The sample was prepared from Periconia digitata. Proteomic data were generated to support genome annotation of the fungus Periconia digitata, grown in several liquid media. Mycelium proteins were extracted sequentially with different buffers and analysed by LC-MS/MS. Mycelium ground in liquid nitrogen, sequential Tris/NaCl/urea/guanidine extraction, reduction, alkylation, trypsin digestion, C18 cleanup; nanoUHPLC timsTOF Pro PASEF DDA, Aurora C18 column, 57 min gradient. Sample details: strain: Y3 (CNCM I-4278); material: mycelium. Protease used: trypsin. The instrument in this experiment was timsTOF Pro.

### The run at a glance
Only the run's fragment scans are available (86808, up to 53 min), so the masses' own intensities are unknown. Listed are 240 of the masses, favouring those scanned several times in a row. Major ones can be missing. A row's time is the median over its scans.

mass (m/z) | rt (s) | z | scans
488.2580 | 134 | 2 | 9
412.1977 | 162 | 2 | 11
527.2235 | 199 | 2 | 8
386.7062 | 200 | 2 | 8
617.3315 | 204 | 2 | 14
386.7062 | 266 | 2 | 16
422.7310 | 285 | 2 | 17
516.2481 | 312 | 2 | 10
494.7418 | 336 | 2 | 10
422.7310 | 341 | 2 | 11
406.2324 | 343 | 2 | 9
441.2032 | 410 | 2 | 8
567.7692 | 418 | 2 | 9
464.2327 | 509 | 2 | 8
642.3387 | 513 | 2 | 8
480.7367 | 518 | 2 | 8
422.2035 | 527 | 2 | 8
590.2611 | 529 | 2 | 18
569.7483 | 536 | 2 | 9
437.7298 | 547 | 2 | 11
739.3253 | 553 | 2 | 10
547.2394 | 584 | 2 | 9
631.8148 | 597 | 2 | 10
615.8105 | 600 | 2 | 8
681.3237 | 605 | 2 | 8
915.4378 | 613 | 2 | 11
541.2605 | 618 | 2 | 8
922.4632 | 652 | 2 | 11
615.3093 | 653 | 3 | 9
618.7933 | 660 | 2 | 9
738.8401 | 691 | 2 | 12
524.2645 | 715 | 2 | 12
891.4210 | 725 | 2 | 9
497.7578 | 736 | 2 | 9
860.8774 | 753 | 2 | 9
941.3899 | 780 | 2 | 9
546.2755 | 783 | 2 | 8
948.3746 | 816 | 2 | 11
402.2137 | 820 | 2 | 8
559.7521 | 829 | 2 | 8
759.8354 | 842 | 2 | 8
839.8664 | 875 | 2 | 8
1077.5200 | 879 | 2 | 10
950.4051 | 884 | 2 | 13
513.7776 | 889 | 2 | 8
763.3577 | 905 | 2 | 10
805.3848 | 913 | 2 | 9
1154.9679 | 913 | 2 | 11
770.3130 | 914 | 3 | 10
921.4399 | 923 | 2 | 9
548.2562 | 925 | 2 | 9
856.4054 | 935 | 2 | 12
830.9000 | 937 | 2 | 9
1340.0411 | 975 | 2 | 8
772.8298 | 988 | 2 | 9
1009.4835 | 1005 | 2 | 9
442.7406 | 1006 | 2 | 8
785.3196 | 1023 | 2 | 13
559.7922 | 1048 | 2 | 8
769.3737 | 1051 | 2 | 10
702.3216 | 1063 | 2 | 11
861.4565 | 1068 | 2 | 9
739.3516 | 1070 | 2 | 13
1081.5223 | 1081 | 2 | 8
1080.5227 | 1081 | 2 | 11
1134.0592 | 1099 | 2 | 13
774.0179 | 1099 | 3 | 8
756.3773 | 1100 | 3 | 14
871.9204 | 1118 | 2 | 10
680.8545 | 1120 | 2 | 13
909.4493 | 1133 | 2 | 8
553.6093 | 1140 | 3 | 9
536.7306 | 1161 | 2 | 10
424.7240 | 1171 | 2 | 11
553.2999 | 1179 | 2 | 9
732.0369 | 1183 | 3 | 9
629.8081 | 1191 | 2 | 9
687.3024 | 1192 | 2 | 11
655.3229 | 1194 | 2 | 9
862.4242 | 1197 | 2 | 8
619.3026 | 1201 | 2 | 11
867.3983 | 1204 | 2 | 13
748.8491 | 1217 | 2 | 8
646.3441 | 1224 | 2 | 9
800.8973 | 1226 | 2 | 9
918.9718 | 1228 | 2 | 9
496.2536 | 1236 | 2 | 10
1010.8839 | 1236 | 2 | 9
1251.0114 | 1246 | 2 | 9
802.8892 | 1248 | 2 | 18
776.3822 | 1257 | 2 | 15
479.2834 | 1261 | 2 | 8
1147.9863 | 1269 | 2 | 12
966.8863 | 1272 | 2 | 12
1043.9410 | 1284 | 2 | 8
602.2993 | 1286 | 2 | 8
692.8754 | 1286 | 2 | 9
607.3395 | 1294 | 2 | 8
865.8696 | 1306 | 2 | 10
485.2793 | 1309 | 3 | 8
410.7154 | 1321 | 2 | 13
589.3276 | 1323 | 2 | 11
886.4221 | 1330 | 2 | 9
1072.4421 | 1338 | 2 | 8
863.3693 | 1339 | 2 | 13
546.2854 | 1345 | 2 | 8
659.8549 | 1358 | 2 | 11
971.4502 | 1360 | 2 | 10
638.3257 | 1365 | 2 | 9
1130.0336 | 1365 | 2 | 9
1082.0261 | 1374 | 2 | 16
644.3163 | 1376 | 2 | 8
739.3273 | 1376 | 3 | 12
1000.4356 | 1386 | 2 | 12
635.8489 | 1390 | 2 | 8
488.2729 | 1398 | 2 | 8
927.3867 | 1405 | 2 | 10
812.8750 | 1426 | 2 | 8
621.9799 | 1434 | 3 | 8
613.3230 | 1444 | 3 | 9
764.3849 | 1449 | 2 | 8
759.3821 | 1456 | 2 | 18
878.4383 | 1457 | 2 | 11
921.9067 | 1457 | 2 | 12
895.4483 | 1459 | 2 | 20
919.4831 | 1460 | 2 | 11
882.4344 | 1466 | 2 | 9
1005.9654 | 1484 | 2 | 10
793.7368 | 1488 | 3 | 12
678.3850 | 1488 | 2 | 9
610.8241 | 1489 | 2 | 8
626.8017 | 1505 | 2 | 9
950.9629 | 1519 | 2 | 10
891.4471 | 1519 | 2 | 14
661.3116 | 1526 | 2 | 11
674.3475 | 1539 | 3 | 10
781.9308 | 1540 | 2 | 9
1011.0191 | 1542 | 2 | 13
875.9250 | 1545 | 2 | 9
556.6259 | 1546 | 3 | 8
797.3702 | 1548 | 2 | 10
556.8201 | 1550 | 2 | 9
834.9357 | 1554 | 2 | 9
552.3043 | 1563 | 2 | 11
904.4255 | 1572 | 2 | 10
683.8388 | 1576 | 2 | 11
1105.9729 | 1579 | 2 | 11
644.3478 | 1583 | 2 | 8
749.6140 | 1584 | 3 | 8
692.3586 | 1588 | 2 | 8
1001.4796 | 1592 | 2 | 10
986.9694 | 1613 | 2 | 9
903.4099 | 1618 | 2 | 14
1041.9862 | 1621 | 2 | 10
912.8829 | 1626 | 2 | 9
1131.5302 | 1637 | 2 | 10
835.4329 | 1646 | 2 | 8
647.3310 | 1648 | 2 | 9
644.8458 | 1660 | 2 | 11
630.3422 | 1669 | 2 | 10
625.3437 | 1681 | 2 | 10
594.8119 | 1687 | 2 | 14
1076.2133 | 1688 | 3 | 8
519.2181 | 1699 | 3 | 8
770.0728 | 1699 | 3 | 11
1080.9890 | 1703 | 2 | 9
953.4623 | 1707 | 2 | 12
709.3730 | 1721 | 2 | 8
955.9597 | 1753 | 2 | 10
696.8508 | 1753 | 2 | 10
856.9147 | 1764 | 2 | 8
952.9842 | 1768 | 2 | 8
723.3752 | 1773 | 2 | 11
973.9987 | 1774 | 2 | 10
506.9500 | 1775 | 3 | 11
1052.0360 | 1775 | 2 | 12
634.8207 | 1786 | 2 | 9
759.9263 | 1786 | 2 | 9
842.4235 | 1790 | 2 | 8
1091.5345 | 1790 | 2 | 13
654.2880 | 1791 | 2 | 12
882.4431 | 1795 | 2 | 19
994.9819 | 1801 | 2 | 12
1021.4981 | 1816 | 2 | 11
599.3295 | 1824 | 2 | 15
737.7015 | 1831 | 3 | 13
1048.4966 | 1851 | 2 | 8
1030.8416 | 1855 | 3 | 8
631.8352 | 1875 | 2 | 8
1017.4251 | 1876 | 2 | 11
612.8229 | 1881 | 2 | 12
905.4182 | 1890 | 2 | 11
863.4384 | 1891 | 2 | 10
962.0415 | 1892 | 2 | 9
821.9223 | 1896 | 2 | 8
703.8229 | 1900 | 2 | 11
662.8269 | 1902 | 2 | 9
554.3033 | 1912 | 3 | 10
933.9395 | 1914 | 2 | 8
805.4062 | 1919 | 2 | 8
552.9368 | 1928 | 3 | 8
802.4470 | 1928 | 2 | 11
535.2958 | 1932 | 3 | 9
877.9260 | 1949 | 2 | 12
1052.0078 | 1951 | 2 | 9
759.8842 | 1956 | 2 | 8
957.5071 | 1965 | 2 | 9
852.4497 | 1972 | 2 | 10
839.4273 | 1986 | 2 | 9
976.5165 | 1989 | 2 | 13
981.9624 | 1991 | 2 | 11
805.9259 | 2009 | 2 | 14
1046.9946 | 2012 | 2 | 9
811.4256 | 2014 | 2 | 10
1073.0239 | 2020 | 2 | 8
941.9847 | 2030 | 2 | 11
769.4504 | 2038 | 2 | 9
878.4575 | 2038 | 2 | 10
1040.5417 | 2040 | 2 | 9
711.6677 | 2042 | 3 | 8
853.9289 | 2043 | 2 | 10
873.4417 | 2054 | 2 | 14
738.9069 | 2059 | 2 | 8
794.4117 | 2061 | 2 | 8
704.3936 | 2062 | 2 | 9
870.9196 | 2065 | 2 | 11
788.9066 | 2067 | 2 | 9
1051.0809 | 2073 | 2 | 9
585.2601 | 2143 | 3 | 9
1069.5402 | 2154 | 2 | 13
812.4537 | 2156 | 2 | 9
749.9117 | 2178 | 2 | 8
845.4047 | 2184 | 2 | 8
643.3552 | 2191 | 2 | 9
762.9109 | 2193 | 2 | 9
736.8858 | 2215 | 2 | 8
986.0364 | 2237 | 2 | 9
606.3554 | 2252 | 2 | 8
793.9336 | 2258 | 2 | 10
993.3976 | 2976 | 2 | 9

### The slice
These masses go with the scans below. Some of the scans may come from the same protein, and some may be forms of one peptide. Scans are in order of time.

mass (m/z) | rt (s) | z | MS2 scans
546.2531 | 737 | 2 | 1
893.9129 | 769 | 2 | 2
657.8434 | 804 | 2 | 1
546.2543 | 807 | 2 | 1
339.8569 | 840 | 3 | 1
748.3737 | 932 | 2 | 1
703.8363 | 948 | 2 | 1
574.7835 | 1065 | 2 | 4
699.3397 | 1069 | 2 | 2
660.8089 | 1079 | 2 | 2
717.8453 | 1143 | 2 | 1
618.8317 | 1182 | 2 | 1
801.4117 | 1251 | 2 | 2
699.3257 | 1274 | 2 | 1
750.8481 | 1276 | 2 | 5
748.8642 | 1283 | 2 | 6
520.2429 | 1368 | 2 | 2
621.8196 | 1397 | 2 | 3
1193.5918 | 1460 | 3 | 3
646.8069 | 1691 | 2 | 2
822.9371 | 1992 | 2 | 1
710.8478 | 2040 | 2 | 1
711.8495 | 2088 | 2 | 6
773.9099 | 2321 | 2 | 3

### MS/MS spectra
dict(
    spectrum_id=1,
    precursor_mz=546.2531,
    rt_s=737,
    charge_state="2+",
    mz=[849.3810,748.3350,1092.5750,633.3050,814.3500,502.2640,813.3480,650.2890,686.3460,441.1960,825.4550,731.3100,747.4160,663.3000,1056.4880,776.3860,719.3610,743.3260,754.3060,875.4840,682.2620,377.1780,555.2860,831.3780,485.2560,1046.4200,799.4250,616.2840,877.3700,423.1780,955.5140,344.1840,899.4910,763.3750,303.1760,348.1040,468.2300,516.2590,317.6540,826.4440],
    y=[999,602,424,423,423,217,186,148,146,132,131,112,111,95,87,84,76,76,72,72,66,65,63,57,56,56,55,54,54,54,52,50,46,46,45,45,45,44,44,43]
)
Labelled peaks:
  849.3810 y7
  748.3350 y6
  633.3050 y5
  502.2640 y4
  441.1960 b4-H2O
  731.3100 y6-NH3
  831.3780 y7-H2O
  485.2560 y4-NH3
  616.2840 y5-NH3
  344.1840 b3
  303.1760 y2
Ranking:
  ELTDMQAQR, confident

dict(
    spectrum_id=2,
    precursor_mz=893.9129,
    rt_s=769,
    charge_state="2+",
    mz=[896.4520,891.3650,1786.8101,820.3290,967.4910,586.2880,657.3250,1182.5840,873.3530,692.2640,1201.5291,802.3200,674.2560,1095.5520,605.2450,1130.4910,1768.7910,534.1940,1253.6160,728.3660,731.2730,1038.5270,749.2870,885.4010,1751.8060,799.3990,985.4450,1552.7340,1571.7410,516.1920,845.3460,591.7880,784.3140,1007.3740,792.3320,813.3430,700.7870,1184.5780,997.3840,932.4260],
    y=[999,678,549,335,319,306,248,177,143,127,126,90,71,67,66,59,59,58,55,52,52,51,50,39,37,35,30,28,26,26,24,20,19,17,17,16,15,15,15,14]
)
Labelled peaks:
  896.4520 y9
  891.3650 b10
  1786.8101 prec
  820.3290 b9
  967.4910 y10
  586.2880 y5
  657.3250 y6
  1182.5840 y13
  873.3530 b10-H2O
  692.2640 b7
  1201.5291 b14
  802.3200 b9-H2O
  674.2560 b7-H2O
  1095.5520 y12
  605.2450 b6
  1130.4910 b13
  534.1940 b5
  1253.6160 y14
  728.3660 y7
  731.2730 b8-H2O
  1038.5270 y11
  749.2870 b8
  885.4010 prec-NH3²⁺
  799.3990 y8
  1552.7340 y17-H2O
  516.1920 b5-H2O
  591.7880 y13²⁺
  792.3320 a9
Ranking:
  DTTSEASGAAPAAAPAQDR, confident

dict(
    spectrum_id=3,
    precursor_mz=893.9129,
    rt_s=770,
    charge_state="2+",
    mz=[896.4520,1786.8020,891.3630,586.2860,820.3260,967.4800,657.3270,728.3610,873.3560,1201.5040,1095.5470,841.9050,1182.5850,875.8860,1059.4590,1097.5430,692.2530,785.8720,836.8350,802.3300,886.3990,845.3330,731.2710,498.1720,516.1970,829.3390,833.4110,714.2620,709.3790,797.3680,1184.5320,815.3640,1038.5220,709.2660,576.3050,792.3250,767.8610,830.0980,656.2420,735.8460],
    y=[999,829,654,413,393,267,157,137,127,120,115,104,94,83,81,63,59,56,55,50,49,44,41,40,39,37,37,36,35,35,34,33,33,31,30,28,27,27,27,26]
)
Same precursor as scan 2 and at about the same time. Shared peaks include scan 2's y5, y6, y7, y9, y10, y11, y12 and y13.
Labelled peaks:
  896.4520 y9
  1786.8020 prec
  891.3630 b10
  586.2860 y5
  820.3260 b9
  967.4800 y10
  657.3270 y6
  728.3610 y7
  873.3560 b10-H2O
  1095.5470 y12
  1182.5850 y13
  1059.4590 b12
  785.8720 y17²⁺
  731.2710 b8-H2O
  516.1970 b5-H2O
  1038.5220 y11
Ranking:
  DTTSEASGAAPAAAPAQDR, confident

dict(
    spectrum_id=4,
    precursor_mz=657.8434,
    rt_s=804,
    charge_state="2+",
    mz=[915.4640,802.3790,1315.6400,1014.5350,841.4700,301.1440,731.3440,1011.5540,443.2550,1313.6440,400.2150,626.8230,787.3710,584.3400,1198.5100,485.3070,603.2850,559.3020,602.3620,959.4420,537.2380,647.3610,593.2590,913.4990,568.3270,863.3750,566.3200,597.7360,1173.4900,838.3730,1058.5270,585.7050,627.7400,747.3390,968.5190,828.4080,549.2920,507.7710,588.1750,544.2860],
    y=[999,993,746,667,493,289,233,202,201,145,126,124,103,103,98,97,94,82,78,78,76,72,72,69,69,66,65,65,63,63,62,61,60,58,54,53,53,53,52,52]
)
Labelled peaks:
  915.4640 y8
  802.3790 y7
  1014.5350 y9
  301.1440 b3
  731.3440 y6
  443.2550 y4
  400.2150 b4
  584.3400 b6
  603.2850 y5
  566.3200 b6-H2O
  507.7710 y9²⁺
Ranking:
  SNVVIAQC(+57.02)PQAK, confident

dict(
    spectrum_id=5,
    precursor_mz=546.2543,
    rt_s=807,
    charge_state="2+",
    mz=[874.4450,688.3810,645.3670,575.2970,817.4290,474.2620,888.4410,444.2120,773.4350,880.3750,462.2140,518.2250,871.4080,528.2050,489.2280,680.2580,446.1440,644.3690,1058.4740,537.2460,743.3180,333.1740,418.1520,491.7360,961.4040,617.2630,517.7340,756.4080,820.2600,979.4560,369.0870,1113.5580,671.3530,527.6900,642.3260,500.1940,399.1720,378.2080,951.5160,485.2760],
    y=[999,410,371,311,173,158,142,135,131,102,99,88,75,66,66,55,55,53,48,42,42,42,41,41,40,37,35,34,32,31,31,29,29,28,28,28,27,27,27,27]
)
Labelled peaks:
  874.4450 y8
  688.3810 y6
  575.2970 y5
  817.4290 y7
  462.2140 y4
  537.2460 prec-H2O²⁺
  333.1740 y3
  517.7340 y9²⁺
  671.3530 y6-NH3
Ranking:
  GC(+57.02)GEILEEGK, confident

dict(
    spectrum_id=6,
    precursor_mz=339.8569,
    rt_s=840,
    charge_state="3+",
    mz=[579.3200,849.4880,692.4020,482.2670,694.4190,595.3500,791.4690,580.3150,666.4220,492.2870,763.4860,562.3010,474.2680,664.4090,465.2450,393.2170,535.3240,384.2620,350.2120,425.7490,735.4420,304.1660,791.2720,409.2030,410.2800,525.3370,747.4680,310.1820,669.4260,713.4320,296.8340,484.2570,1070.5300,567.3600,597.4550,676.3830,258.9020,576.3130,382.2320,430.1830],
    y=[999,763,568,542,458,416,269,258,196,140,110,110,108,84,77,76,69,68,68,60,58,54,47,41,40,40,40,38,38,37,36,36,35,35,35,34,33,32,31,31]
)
Labelled peaks: no ion series assigned
Ranking: no peptide assigned

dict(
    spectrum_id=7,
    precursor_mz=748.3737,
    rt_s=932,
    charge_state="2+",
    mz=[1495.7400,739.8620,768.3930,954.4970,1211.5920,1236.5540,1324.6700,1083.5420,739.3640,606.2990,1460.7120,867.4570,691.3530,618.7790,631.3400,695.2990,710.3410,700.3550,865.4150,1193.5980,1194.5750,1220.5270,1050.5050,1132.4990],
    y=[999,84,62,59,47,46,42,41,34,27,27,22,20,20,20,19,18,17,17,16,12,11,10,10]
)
Labelled peaks:
  1495.7400 prec
  739.8620 prec-NH3²⁺
  768.3930 y7
  954.4970 y9
  1211.5920 y11
  1236.5540 b12
  1324.6700 y12
  1083.5420 y10
  739.3640 prec-H2O²⁺
  606.2990 y11²⁺
  867.4570 y8
  691.3530 y13²⁺
  618.7790 b12²⁺
  631.3400 y6
  710.3410 b7-H2O
  865.4150 b8
  1193.5980 y11-H2O
  1194.5750 y11-NH3
  1050.5050 b10
Ranking:
  NGLQESVHNAADLK, confident

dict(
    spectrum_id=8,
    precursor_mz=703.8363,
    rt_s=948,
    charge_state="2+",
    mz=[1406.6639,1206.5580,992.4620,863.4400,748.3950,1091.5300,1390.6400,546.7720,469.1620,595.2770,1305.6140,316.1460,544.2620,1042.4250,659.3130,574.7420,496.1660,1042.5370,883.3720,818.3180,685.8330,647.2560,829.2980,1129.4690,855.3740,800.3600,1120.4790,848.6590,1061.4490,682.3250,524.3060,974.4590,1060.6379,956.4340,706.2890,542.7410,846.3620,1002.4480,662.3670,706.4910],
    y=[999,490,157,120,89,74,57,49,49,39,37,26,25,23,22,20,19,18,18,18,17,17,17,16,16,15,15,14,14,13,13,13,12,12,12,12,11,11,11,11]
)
Labelled peaks:
  1406.6639 prec
  1206.5580 y10
  992.4620 y8
  748.3950 y6
  1091.5300 y9
  469.1620 internal-EDSH
  595.2770 y10-NH3²⁺
  1305.6140 y11
  316.1460 b3
  544.2620 b5
  883.3720 b8
  1129.4690 b10-H2O
  855.3740 a8
  524.3060 y4
  974.4590 y8-H2O
Ranking:
  TVDVEDSHYTIK, confident

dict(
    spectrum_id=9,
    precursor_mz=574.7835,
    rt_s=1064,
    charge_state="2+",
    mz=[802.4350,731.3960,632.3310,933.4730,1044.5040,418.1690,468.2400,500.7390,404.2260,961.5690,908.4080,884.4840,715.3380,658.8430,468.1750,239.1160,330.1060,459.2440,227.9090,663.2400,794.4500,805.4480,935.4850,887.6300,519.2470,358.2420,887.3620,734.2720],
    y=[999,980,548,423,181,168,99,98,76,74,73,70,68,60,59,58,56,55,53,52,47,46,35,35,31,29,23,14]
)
Labelled peaks:
  802.4350 y7
  731.3960 y6
  632.3310 y5
  933.4730 y8
  418.1690 b4
  404.2260 y3
  330.1060 b3-NH3
  519.2470 y4
Ranking:
  NTMAVLDTQR, confident

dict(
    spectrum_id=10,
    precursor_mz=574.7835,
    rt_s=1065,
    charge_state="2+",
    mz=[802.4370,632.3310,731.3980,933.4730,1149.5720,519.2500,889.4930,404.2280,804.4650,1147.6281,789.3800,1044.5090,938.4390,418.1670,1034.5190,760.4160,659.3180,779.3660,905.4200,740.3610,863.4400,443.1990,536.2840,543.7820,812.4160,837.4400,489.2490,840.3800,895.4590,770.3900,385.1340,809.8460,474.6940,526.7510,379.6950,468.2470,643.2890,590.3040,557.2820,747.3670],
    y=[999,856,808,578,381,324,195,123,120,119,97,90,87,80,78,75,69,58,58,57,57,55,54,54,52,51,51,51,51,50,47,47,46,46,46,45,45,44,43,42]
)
Same precursor as scan 9 and at about the same time. Recurring here: that scan's b4, y3, y4, y5, y6, y7 and y8.
Labelled peaks:
  802.4370 y7
  632.3310 y5
  731.3980 y6
  933.4730 y8
  519.2500 y4
  404.2280 y3
  418.1670 b4
  1034.5190 y9
Ranking:
  NTMAVLDTQR, confident

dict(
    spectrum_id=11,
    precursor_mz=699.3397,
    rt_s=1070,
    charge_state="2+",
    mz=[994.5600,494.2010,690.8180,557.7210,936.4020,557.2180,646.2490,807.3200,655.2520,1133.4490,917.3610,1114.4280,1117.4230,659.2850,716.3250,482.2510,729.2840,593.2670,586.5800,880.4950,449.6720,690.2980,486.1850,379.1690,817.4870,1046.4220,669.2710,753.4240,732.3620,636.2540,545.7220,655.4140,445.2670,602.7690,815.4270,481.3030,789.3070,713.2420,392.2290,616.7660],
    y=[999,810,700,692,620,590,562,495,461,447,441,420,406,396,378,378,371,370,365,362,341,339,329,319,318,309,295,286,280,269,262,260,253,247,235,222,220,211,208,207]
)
Labelled peaks:
  994.5600 y9
  936.4020 b8-NH3
  880.4950 y8-NH3
  655.4140 y6
Ranking:
  EC(+57.02)NPQNPLQVAK, tentative

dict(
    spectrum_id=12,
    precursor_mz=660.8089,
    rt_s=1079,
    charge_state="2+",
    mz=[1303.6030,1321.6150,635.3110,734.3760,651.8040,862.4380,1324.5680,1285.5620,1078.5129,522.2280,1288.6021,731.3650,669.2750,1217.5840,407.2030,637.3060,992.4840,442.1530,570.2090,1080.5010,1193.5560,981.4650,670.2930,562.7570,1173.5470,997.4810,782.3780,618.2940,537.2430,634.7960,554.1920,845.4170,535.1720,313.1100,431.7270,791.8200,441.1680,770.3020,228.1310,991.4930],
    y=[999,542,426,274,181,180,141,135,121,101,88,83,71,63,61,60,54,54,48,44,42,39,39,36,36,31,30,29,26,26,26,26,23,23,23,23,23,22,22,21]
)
Labelled peaks:
  635.3110 y5
  734.3760 y6
  651.8040 prec-H2O²⁺
  862.4380 y7
  1078.5129 y9
  522.2280 y4
  669.2750 b6-NH3
  407.2030 y3
  442.1530 b4-NH3
  570.2090 b5-NH3
  618.2940 y5-NH3
  845.4170 y7-NH3
  313.1100 b3-NH3
  431.7270 y7²⁺
  441.1680 b4-H2O
  991.4930 y8
Ranking:
  QNSEQVLDTMR, confident

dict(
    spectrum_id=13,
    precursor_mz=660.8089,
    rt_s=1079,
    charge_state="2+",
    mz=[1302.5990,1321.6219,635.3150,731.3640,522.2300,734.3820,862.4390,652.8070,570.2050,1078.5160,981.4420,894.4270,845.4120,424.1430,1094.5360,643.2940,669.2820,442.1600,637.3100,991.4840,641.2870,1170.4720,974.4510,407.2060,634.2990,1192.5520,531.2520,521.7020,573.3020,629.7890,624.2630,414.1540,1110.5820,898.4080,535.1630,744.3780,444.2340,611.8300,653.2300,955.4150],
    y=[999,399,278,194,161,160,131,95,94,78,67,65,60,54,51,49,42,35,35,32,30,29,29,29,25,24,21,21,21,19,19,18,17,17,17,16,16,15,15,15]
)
The same precursor as scan 12 and at about the same time. The peaks in common include that scan's y3, y4, y5, y6, y7, y8 and y9.
Labelled peaks:
  635.3150 y5
  522.2300 y4
  734.3820 y6
  862.4390 y7
  570.2050 b5-NH3
  1078.5160 y9
  845.4120 y7-NH3
  669.2820 b6-NH3
  442.1600 b4-NH3
  991.4840 y8
  974.4510 y8-NH3
  407.2060 y3
  1192.5520 y10
  531.2520 y9-NH3²⁺
Ranking:
  QNSEQVLDTMR, confident

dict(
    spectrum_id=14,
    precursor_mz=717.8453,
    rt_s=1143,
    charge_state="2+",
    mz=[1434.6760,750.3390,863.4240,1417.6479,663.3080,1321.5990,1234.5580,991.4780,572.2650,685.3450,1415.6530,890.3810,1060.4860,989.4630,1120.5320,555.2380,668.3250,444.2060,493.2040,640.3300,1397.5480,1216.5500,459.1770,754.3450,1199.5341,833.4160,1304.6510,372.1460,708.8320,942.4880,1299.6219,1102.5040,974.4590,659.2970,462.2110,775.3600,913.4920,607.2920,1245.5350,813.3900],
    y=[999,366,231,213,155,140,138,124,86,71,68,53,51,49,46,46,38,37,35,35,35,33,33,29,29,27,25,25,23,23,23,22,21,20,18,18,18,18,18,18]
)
Labelled peaks:
  1434.6760 prec
  750.3390 y7
  863.4240 y8
  663.3080 y6
  1321.5990 y12
  1234.5580 y11
  991.4780 y9
  572.2650 b5
  685.3450 b6
  1120.5320 y10
  555.2380 b5-NH3
  668.3250 b6-NH3
  444.2060 b4
  493.2040 y4
  1216.5500 y11-H2O
  459.1770 internal-SNEQ
  1199.5341 b11-H2O
  372.1460 internal-NEQ
  708.8320 prec-H2O²⁺
  942.4880 b9
  1102.5040 b10
  974.4590 y9-NH3
Ranking:
  ISNEQLSGLC(+57.02)DAK, confident

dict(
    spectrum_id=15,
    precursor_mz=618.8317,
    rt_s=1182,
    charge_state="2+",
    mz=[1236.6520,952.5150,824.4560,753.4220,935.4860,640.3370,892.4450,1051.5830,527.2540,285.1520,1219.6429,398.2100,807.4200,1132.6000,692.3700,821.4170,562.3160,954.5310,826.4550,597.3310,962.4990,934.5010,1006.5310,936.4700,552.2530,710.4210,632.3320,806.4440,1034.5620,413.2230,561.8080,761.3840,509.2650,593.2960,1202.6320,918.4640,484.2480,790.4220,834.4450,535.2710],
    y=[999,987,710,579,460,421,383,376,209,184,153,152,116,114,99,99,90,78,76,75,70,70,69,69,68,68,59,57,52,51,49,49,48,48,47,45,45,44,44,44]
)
Labelled peaks:
  952.5150 y8
  824.4560 y7
  753.4220 y6
  935.4860 b9-H2O
  640.3370 y5
  1051.5830 y9
  527.2540 y4
  285.1520 b3
  398.2100 y3
  597.3310 b6
  934.5010 y8-H2O
  936.4700 b9-NH3
  710.4210 b7
  806.4440 y7-H2O
  1034.5620 y9-NH3
  561.8080 y10²⁺
  484.2480 b5
Ranking:
  NAVQALLENHK, fairly confident

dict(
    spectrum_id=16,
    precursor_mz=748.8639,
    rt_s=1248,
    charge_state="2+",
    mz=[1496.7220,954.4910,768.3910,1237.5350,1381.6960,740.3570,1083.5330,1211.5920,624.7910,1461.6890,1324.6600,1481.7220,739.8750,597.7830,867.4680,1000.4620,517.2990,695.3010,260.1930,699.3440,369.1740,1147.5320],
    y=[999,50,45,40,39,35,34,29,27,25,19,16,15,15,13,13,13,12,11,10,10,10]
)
Against scan 7, the neutral mass is about 0.98 Da heavier. Recurring here: scan 7's y7, y8, y9, y10, y11 and y12. Shifted by that mass: that scan's b12 to 1237.5350.
Labelled peaks:
  1496.7220 prec
  954.4910 y9
  768.3910 y7
  1237.5350 b12
  1381.6960 y13
  740.3570 prec-NH3²⁺
  1083.5330 y10
  1211.5920 y11
  1324.6600 y12
  597.7830 y11-NH3²⁺
  867.4680 y8
  517.2990 y5
  260.1930 y2
Ranking:
  N(+0.98)GLQESVHNAADLK, confident

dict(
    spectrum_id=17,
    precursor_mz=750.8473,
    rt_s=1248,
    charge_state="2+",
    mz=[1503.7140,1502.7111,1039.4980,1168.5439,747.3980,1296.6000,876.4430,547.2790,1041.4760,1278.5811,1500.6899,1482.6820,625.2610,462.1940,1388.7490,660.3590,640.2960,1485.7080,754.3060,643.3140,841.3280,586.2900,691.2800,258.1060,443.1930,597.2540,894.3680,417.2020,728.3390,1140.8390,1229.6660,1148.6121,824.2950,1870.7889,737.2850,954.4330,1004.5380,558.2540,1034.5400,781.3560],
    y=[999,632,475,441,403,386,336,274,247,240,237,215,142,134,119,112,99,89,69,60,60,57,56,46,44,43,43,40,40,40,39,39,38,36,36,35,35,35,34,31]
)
Labelled peaks:
  1039.4980 y9
  1168.5439 y10
  747.3980 y7
  1296.6000 y11
  876.4430 y8
  547.2790 y5
  1278.5811 y11-H2O
  1500.6899 prec
  625.2610 b5
  462.1940 b4
  660.3590 y6
  640.2960 y11-NH3²⁺
  754.3060 b6
  841.3280 b7
  258.1060 internal-QE
  824.2950 b7-NH3
  737.2850 b6-NH3
  954.4330 b8
Ranking:
  GFQEYESLSAQNK, confident

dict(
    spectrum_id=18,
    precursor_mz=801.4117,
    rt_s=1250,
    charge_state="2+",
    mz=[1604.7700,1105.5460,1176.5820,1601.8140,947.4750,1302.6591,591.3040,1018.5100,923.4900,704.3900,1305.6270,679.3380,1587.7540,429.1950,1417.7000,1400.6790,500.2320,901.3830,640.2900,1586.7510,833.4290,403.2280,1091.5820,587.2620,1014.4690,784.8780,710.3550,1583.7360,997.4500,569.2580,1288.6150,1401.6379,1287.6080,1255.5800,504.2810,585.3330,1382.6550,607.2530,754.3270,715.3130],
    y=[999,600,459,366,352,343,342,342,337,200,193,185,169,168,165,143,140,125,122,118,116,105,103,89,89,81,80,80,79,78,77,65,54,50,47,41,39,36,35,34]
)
Labelled peaks:
  1601.8140 prec
  923.4900 y9
  679.3380 b7
  1417.7000 y14
  1400.6790 y14-NH3
  1091.5820 y11
  585.3330 y5
Ranking:
  ALDPNPAPGPSPLNNK, fairly confident

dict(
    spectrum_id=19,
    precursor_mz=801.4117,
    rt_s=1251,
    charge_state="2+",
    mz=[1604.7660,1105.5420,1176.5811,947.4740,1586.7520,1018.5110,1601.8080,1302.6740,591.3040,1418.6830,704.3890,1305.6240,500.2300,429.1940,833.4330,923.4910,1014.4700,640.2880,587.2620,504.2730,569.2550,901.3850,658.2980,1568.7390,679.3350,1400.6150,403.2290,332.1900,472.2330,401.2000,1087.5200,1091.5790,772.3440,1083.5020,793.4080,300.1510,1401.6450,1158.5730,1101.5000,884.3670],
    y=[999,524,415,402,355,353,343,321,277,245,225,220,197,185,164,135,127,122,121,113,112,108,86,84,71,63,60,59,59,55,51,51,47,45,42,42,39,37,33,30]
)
Same precursor as scan 18 and at about the same time. Shared peaks include that scan's b7, y9 and y11.
Labelled peaks:
  1302.6740 y13
  923.4910 y9
  679.3350 b7
  1091.5790 y11
  300.1510 b3
Ranking:
  ALDPNPAPGPSPLNNK, tentative

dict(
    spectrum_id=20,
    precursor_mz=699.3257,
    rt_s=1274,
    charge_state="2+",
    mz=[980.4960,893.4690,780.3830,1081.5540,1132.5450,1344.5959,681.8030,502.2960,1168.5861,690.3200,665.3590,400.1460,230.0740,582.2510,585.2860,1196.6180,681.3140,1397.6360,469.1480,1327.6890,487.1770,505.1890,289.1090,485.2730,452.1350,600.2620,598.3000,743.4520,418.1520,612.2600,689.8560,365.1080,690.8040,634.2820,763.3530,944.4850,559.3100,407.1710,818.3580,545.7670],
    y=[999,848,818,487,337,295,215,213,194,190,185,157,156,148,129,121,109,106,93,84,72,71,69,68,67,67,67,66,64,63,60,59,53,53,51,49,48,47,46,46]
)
Labelled peaks:
  980.4960 y8
  893.4690 y7
  780.3830 y6
  1081.5540 y9
  502.2960 y4
  1168.5861 y10
  690.3200 prec-H2O²⁺
  665.3590 y5
  400.1460 b4-H2O
  230.0740 b2
  487.1770 b5-H2O
  505.1890 b5
  289.1090 a3
  485.2730 y4-NH3
  600.2620 b6-H2O
  418.1520 b4
  690.8040 prec-NH3²⁺
  763.3530 y6-NH3
Ranking:
  DNSTSIDYNQLK, confident

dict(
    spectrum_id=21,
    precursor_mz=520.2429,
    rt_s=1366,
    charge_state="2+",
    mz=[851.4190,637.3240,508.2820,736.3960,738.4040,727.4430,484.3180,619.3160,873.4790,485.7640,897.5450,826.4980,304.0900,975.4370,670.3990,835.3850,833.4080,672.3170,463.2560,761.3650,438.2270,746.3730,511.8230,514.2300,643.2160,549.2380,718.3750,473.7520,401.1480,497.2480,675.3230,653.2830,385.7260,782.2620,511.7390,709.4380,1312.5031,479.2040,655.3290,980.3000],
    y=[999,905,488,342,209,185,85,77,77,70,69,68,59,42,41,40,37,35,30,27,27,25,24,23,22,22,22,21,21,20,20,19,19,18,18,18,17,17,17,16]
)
Labelled peaks:
  851.4190 y7
  637.3240 y5
  508.2820 y4
  736.3960 y6
  619.3160 y5-H2O
  833.4080 y7-H2O
  718.3750 y6-H2O
  511.7390 prec-NH3²⁺
Ranking:
  GMDVEGIYR, confident

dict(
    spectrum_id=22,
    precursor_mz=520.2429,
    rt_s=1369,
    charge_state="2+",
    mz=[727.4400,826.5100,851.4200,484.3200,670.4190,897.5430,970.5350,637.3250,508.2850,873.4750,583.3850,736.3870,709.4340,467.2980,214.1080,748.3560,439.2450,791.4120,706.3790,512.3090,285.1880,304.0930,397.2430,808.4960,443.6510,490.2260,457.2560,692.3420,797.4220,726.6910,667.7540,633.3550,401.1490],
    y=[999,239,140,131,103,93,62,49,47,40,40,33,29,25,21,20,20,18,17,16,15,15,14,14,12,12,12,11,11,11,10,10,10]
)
Same precursor as scan 21 and at about the same time. Recurring here: scan 21's y4, y5, y6 and y7.
Labelled peaks:
  851.4200 y7
  637.3250 y5
  508.2850 y4
  736.3870 y6
  304.0930 b3
Ranking:
  GMDVEGIYR, fairly confident
Probable second peptide in the scan: AAAVGSVPVLR/2 at m/z 520.31, with y4 484.3200, y5 583.3850, y6 670.4190, y7 727.4400, y8 826.5100, y9 897.5430

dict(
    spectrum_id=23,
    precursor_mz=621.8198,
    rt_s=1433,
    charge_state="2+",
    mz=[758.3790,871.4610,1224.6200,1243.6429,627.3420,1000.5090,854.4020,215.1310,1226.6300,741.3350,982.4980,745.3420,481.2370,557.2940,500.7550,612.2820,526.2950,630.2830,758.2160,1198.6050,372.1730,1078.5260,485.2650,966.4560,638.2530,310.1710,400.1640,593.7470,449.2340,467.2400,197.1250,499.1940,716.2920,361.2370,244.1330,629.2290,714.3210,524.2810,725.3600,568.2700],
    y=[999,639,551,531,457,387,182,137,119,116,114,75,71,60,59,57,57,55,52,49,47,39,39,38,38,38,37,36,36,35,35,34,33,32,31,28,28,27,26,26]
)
Labelled peaks:
  758.3790 y6
  871.4610 y7
  627.3420 y5
  1000.5090 y8
  982.4980 y8-H2O
  481.2370 internal-TEHL
  557.2940 y9²⁺
  500.7550 y8²⁺
  526.2950 y4
  372.1730 b3
  1078.5260 b9-H2O
  485.2650 b4
  467.2400 b4-H2O
  499.1940 internal-MTEH
Ranking:
  ELEIMTEHLK, confident

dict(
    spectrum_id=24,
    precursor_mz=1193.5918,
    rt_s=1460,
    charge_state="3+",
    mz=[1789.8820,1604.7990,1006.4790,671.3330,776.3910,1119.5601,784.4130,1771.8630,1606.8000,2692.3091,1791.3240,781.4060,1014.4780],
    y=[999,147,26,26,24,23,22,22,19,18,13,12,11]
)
Labelled peaks: no ion series assigned
Ranking: none found

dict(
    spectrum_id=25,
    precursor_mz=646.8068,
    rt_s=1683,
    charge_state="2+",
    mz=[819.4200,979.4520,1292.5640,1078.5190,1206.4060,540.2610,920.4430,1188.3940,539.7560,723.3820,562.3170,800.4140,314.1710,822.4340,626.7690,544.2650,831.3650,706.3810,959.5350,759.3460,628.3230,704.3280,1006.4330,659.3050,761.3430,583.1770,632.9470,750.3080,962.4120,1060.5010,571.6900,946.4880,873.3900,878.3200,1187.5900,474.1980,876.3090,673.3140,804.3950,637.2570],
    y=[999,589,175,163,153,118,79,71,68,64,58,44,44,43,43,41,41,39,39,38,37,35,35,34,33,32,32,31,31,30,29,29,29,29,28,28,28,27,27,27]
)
Labelled peaks:
  819.4200 y7
  979.4520 y8
  1078.5190 y9
  539.7560 y9²⁺
  314.1710 b3
  962.4120 y8-NH3
  1060.5010 y9-H2O
  474.1980 b4
  673.3140 internal-PGFIEE
Ranking:
  DVVC(+57.02)PGFIEEK, fairly confident

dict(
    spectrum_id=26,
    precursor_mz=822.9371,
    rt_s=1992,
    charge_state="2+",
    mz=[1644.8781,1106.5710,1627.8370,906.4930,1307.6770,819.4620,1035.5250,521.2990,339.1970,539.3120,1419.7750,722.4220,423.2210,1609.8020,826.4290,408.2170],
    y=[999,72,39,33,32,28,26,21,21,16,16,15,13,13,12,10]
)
Labelled peaks:
  1644.8781 prec
  1106.5710 y10
  906.4930 y8
  819.4620 y7
  1035.5250 y9
  521.2990 b5-H2O
  339.1970 b3
  539.3120 b5
  1419.7750 y13
  722.4220 y6
  423.2210 y3
  826.4290 b8
  408.2170 b4-H2O
Ranking:
  PQISIAESPSIVFEK, confident

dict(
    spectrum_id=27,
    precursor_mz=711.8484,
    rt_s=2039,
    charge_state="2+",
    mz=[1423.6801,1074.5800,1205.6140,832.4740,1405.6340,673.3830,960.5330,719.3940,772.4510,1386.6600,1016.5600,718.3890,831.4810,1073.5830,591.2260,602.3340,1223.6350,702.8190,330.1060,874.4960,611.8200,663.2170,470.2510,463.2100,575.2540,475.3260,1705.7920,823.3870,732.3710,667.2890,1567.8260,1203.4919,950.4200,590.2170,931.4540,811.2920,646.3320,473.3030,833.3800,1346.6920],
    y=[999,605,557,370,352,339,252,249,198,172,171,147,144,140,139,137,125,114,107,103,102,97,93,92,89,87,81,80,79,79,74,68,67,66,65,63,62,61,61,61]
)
Labelled peaks:
  1074.5800 y10 iso1
  719.3940 y6 iso1
  1016.5600 y9
  718.3890 y6
  831.4810 y7
  1073.5830 y10
  591.2260 b6 iso1
  590.2170 b6
Ranking:
  DTMGGQIEDLITK selected as M+2, fairly confident

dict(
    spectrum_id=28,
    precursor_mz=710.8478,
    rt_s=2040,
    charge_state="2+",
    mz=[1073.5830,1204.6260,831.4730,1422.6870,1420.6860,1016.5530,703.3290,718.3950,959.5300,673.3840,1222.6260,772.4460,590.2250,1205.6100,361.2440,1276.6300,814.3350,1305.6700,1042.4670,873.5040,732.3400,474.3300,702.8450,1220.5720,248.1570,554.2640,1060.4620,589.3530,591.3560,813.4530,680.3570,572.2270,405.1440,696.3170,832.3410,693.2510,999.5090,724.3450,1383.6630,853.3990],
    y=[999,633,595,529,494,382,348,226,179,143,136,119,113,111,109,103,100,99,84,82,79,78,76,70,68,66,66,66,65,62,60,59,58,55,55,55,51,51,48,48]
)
Labelled peaks:
  1073.5830 y10
  1204.6260 y11
  831.4730 y7
  1016.5530 y9
  718.3950 y6
  959.5300 y8
  590.2250 b6
  361.2440 y3
  814.3350 b8-H2O
  1305.6700 y12
  1042.4670 b10-H2O
  474.3300 y4
  248.1570 y2
  1060.4620 b10
  589.3530 y5
  405.1440 b4
  832.3410 b8
Ranking:
  DTMGGQIEDLITK, confident

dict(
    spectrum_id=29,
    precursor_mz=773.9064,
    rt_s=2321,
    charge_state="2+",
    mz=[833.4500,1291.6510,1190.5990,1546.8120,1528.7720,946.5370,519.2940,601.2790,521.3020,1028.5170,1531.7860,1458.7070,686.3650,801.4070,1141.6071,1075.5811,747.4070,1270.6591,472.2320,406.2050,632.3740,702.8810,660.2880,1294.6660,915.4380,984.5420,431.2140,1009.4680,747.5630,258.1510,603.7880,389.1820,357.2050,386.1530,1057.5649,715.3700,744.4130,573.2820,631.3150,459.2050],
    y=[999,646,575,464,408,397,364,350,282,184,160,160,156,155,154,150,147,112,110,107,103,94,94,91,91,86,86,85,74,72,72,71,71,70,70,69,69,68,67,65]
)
Labelled peaks:
  833.4500 y7
  1291.6510 y11
  1190.5990 y10
  1546.8120 prec
  946.5370 y8
  519.2940 y4
  601.2790 b6
  1028.5170 b10
  801.4070 b8
  1141.6071 b11
  1075.5811 y9
  472.2320 b5
  406.2050 y3
  632.3740 y5
  702.8810 y12²⁺
  915.4380 b9
  389.1820 y3-NH3
  1057.5649 y9-H2O
  573.2820 a6
  459.2050 internal-LTDE
Ranking:
  AALTDEISNLIQMK, confident

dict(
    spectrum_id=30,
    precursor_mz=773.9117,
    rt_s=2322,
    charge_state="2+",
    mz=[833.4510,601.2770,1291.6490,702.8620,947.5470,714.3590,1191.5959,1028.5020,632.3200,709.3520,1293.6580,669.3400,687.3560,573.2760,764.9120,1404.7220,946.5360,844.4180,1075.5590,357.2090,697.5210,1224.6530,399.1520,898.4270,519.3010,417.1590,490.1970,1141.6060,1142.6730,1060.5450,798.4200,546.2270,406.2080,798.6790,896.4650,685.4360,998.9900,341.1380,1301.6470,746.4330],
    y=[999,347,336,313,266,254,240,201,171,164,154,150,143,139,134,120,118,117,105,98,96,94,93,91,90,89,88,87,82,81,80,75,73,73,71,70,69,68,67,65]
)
Same precursor as scan 29 and at about the same time. Shared peaks include scan 29's b10, b11, y3, y4, y7, y8, y9 and y11.
Labelled peaks:
  833.4510 y7
  601.2770 b6
  1291.6490 y11
  702.8620 y12²⁺
  714.3590 b7
  1028.5020 b10
  764.9120 prec-H2O²⁺
  1404.7220 y12
  946.5360 y8
  1075.5590 y9
  357.2090 b4
  898.4270 b9-NH3
  519.3010 y4
  1141.6060 b11
  406.2080 y3
  746.4330 y6
Ranking:
  AALTDEISNLIQMK, confident

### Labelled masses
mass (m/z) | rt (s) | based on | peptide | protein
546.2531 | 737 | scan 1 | ELTDMQAQR | RhoGAP-domain-containing protein (A0A9W4UEZ5)
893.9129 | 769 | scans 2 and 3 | DTTSEASGAAPAAAPAQDR | RhoGAP-domain-containing protein (A0A9W4UEZ5)
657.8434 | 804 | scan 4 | SNVVIAQC(+57.02)PQAK | Nucleoporin Pom152 (A0A9W4UQE6)
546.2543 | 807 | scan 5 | GC(+57.02)GEILEEGK | RhoGAP-domain-containing protein (A0A9W4UEZ5)
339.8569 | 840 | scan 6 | unknown | -
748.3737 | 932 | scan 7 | NGLQESVHNAADLK | RhoGAP-domain-containing protein (A0A9W4UEZ5)
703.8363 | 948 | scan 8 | TVDVEDSHYTIK | Nucleoporin Pom152 (A0A9W4UQE6)
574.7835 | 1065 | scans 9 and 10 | NTMAVLDTQR | RhoGAP-domain-containing protein (A0A9W4UEZ5)
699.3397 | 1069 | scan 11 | EC(+57.02)NPQNPLQVAK (uncertain) | Nucleoporin Pom152 (A0A9W4UQE6), if the peptide is right
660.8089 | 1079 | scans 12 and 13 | QNSEQVLDTMR | RhoGAP-domain-containing protein (A0A9W4UEZ5)
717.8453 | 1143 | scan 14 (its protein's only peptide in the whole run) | ISNEQLSGLC(+57.02)DAK | Adenylosuccinate lyase C-terminal domain-containing protein (A0A9W4XNE4) (rests on one peptide)
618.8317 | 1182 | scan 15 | NAVQALLENHK | RhoGAP-domain-containing protein (A0A9W4UEZ5)
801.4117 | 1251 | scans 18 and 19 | ALDPNPAPGPSPLNNK | RhoGAP-domain-containing protein (A0A9W4UEZ5)
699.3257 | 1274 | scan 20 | DNSTSIDYNQLK | RhoGAP-domain-containing protein (A0A9W4UEZ5)
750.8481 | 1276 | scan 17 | GFQEYESLSAQNK | RhoGAP-domain-containing protein (A0A9W4UEZ5)
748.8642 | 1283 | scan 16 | N(+0.98)GLQESVHNAADLK | RhoGAP-domain-containing protein (A0A9W4UEZ5)
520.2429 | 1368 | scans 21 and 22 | GMDVEGIYR | RhoGAP-domain-containing protein (A0A9W4UEZ5)
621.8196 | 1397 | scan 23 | ELEIMTEHLK | RhoGAP-domain-containing protein (A0A9W4UEZ5)
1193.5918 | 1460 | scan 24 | unknown | -
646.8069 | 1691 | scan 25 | DVVC(+57.02)PGFIEEK | Nucleoporin Pom152 (A0A9W4UQE6)
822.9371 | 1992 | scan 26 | PQISIAESPSIVFEK | Nucleoporin Pom152 (A0A9W4UQE6)
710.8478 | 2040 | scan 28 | DTMGGQIEDLITK | RhoGAP-domain-containing protein (A0A9W4UEZ5)
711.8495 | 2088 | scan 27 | DTMGGQIEDLITK selected as M+2 | RhoGAP-domain-containing protein (A0A9W4UEZ5)
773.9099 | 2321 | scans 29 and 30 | AALTDEISNLIQMK | RhoGAP-domain-containing protein (A0A9W4UEZ5)

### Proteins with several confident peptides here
- Scans 1, 2, 3, 5, 7, 9, 10, 12, 13, 15, 16, 17, 18, 20, 21, 22, 23, 27, 28, 29 and 30: 14 peptides of RhoGAP-domain-containing protein (PDIGIT_LOCUS7163, A0A9W4UEZ5). These scans cover residues 23-32, 246-261, 316-326, 330-348, 670-683, 694-703, 709-718, 722-733, 749-761, 763-776, 779-791, 1025-1033 and 1162-1181 of its 1188 residues. Scan 19 may belong here too.
- Scans 4, 8, 25 and 26: 4 peptides of Nucleoporin Pom152 (PDIGIT_LOCUS12033, A0A9W4UQE6). These scans cover residues 306-317, 711-722, 834-844 and 856-870 of its 1262 residues. Scan 11 may belong here too.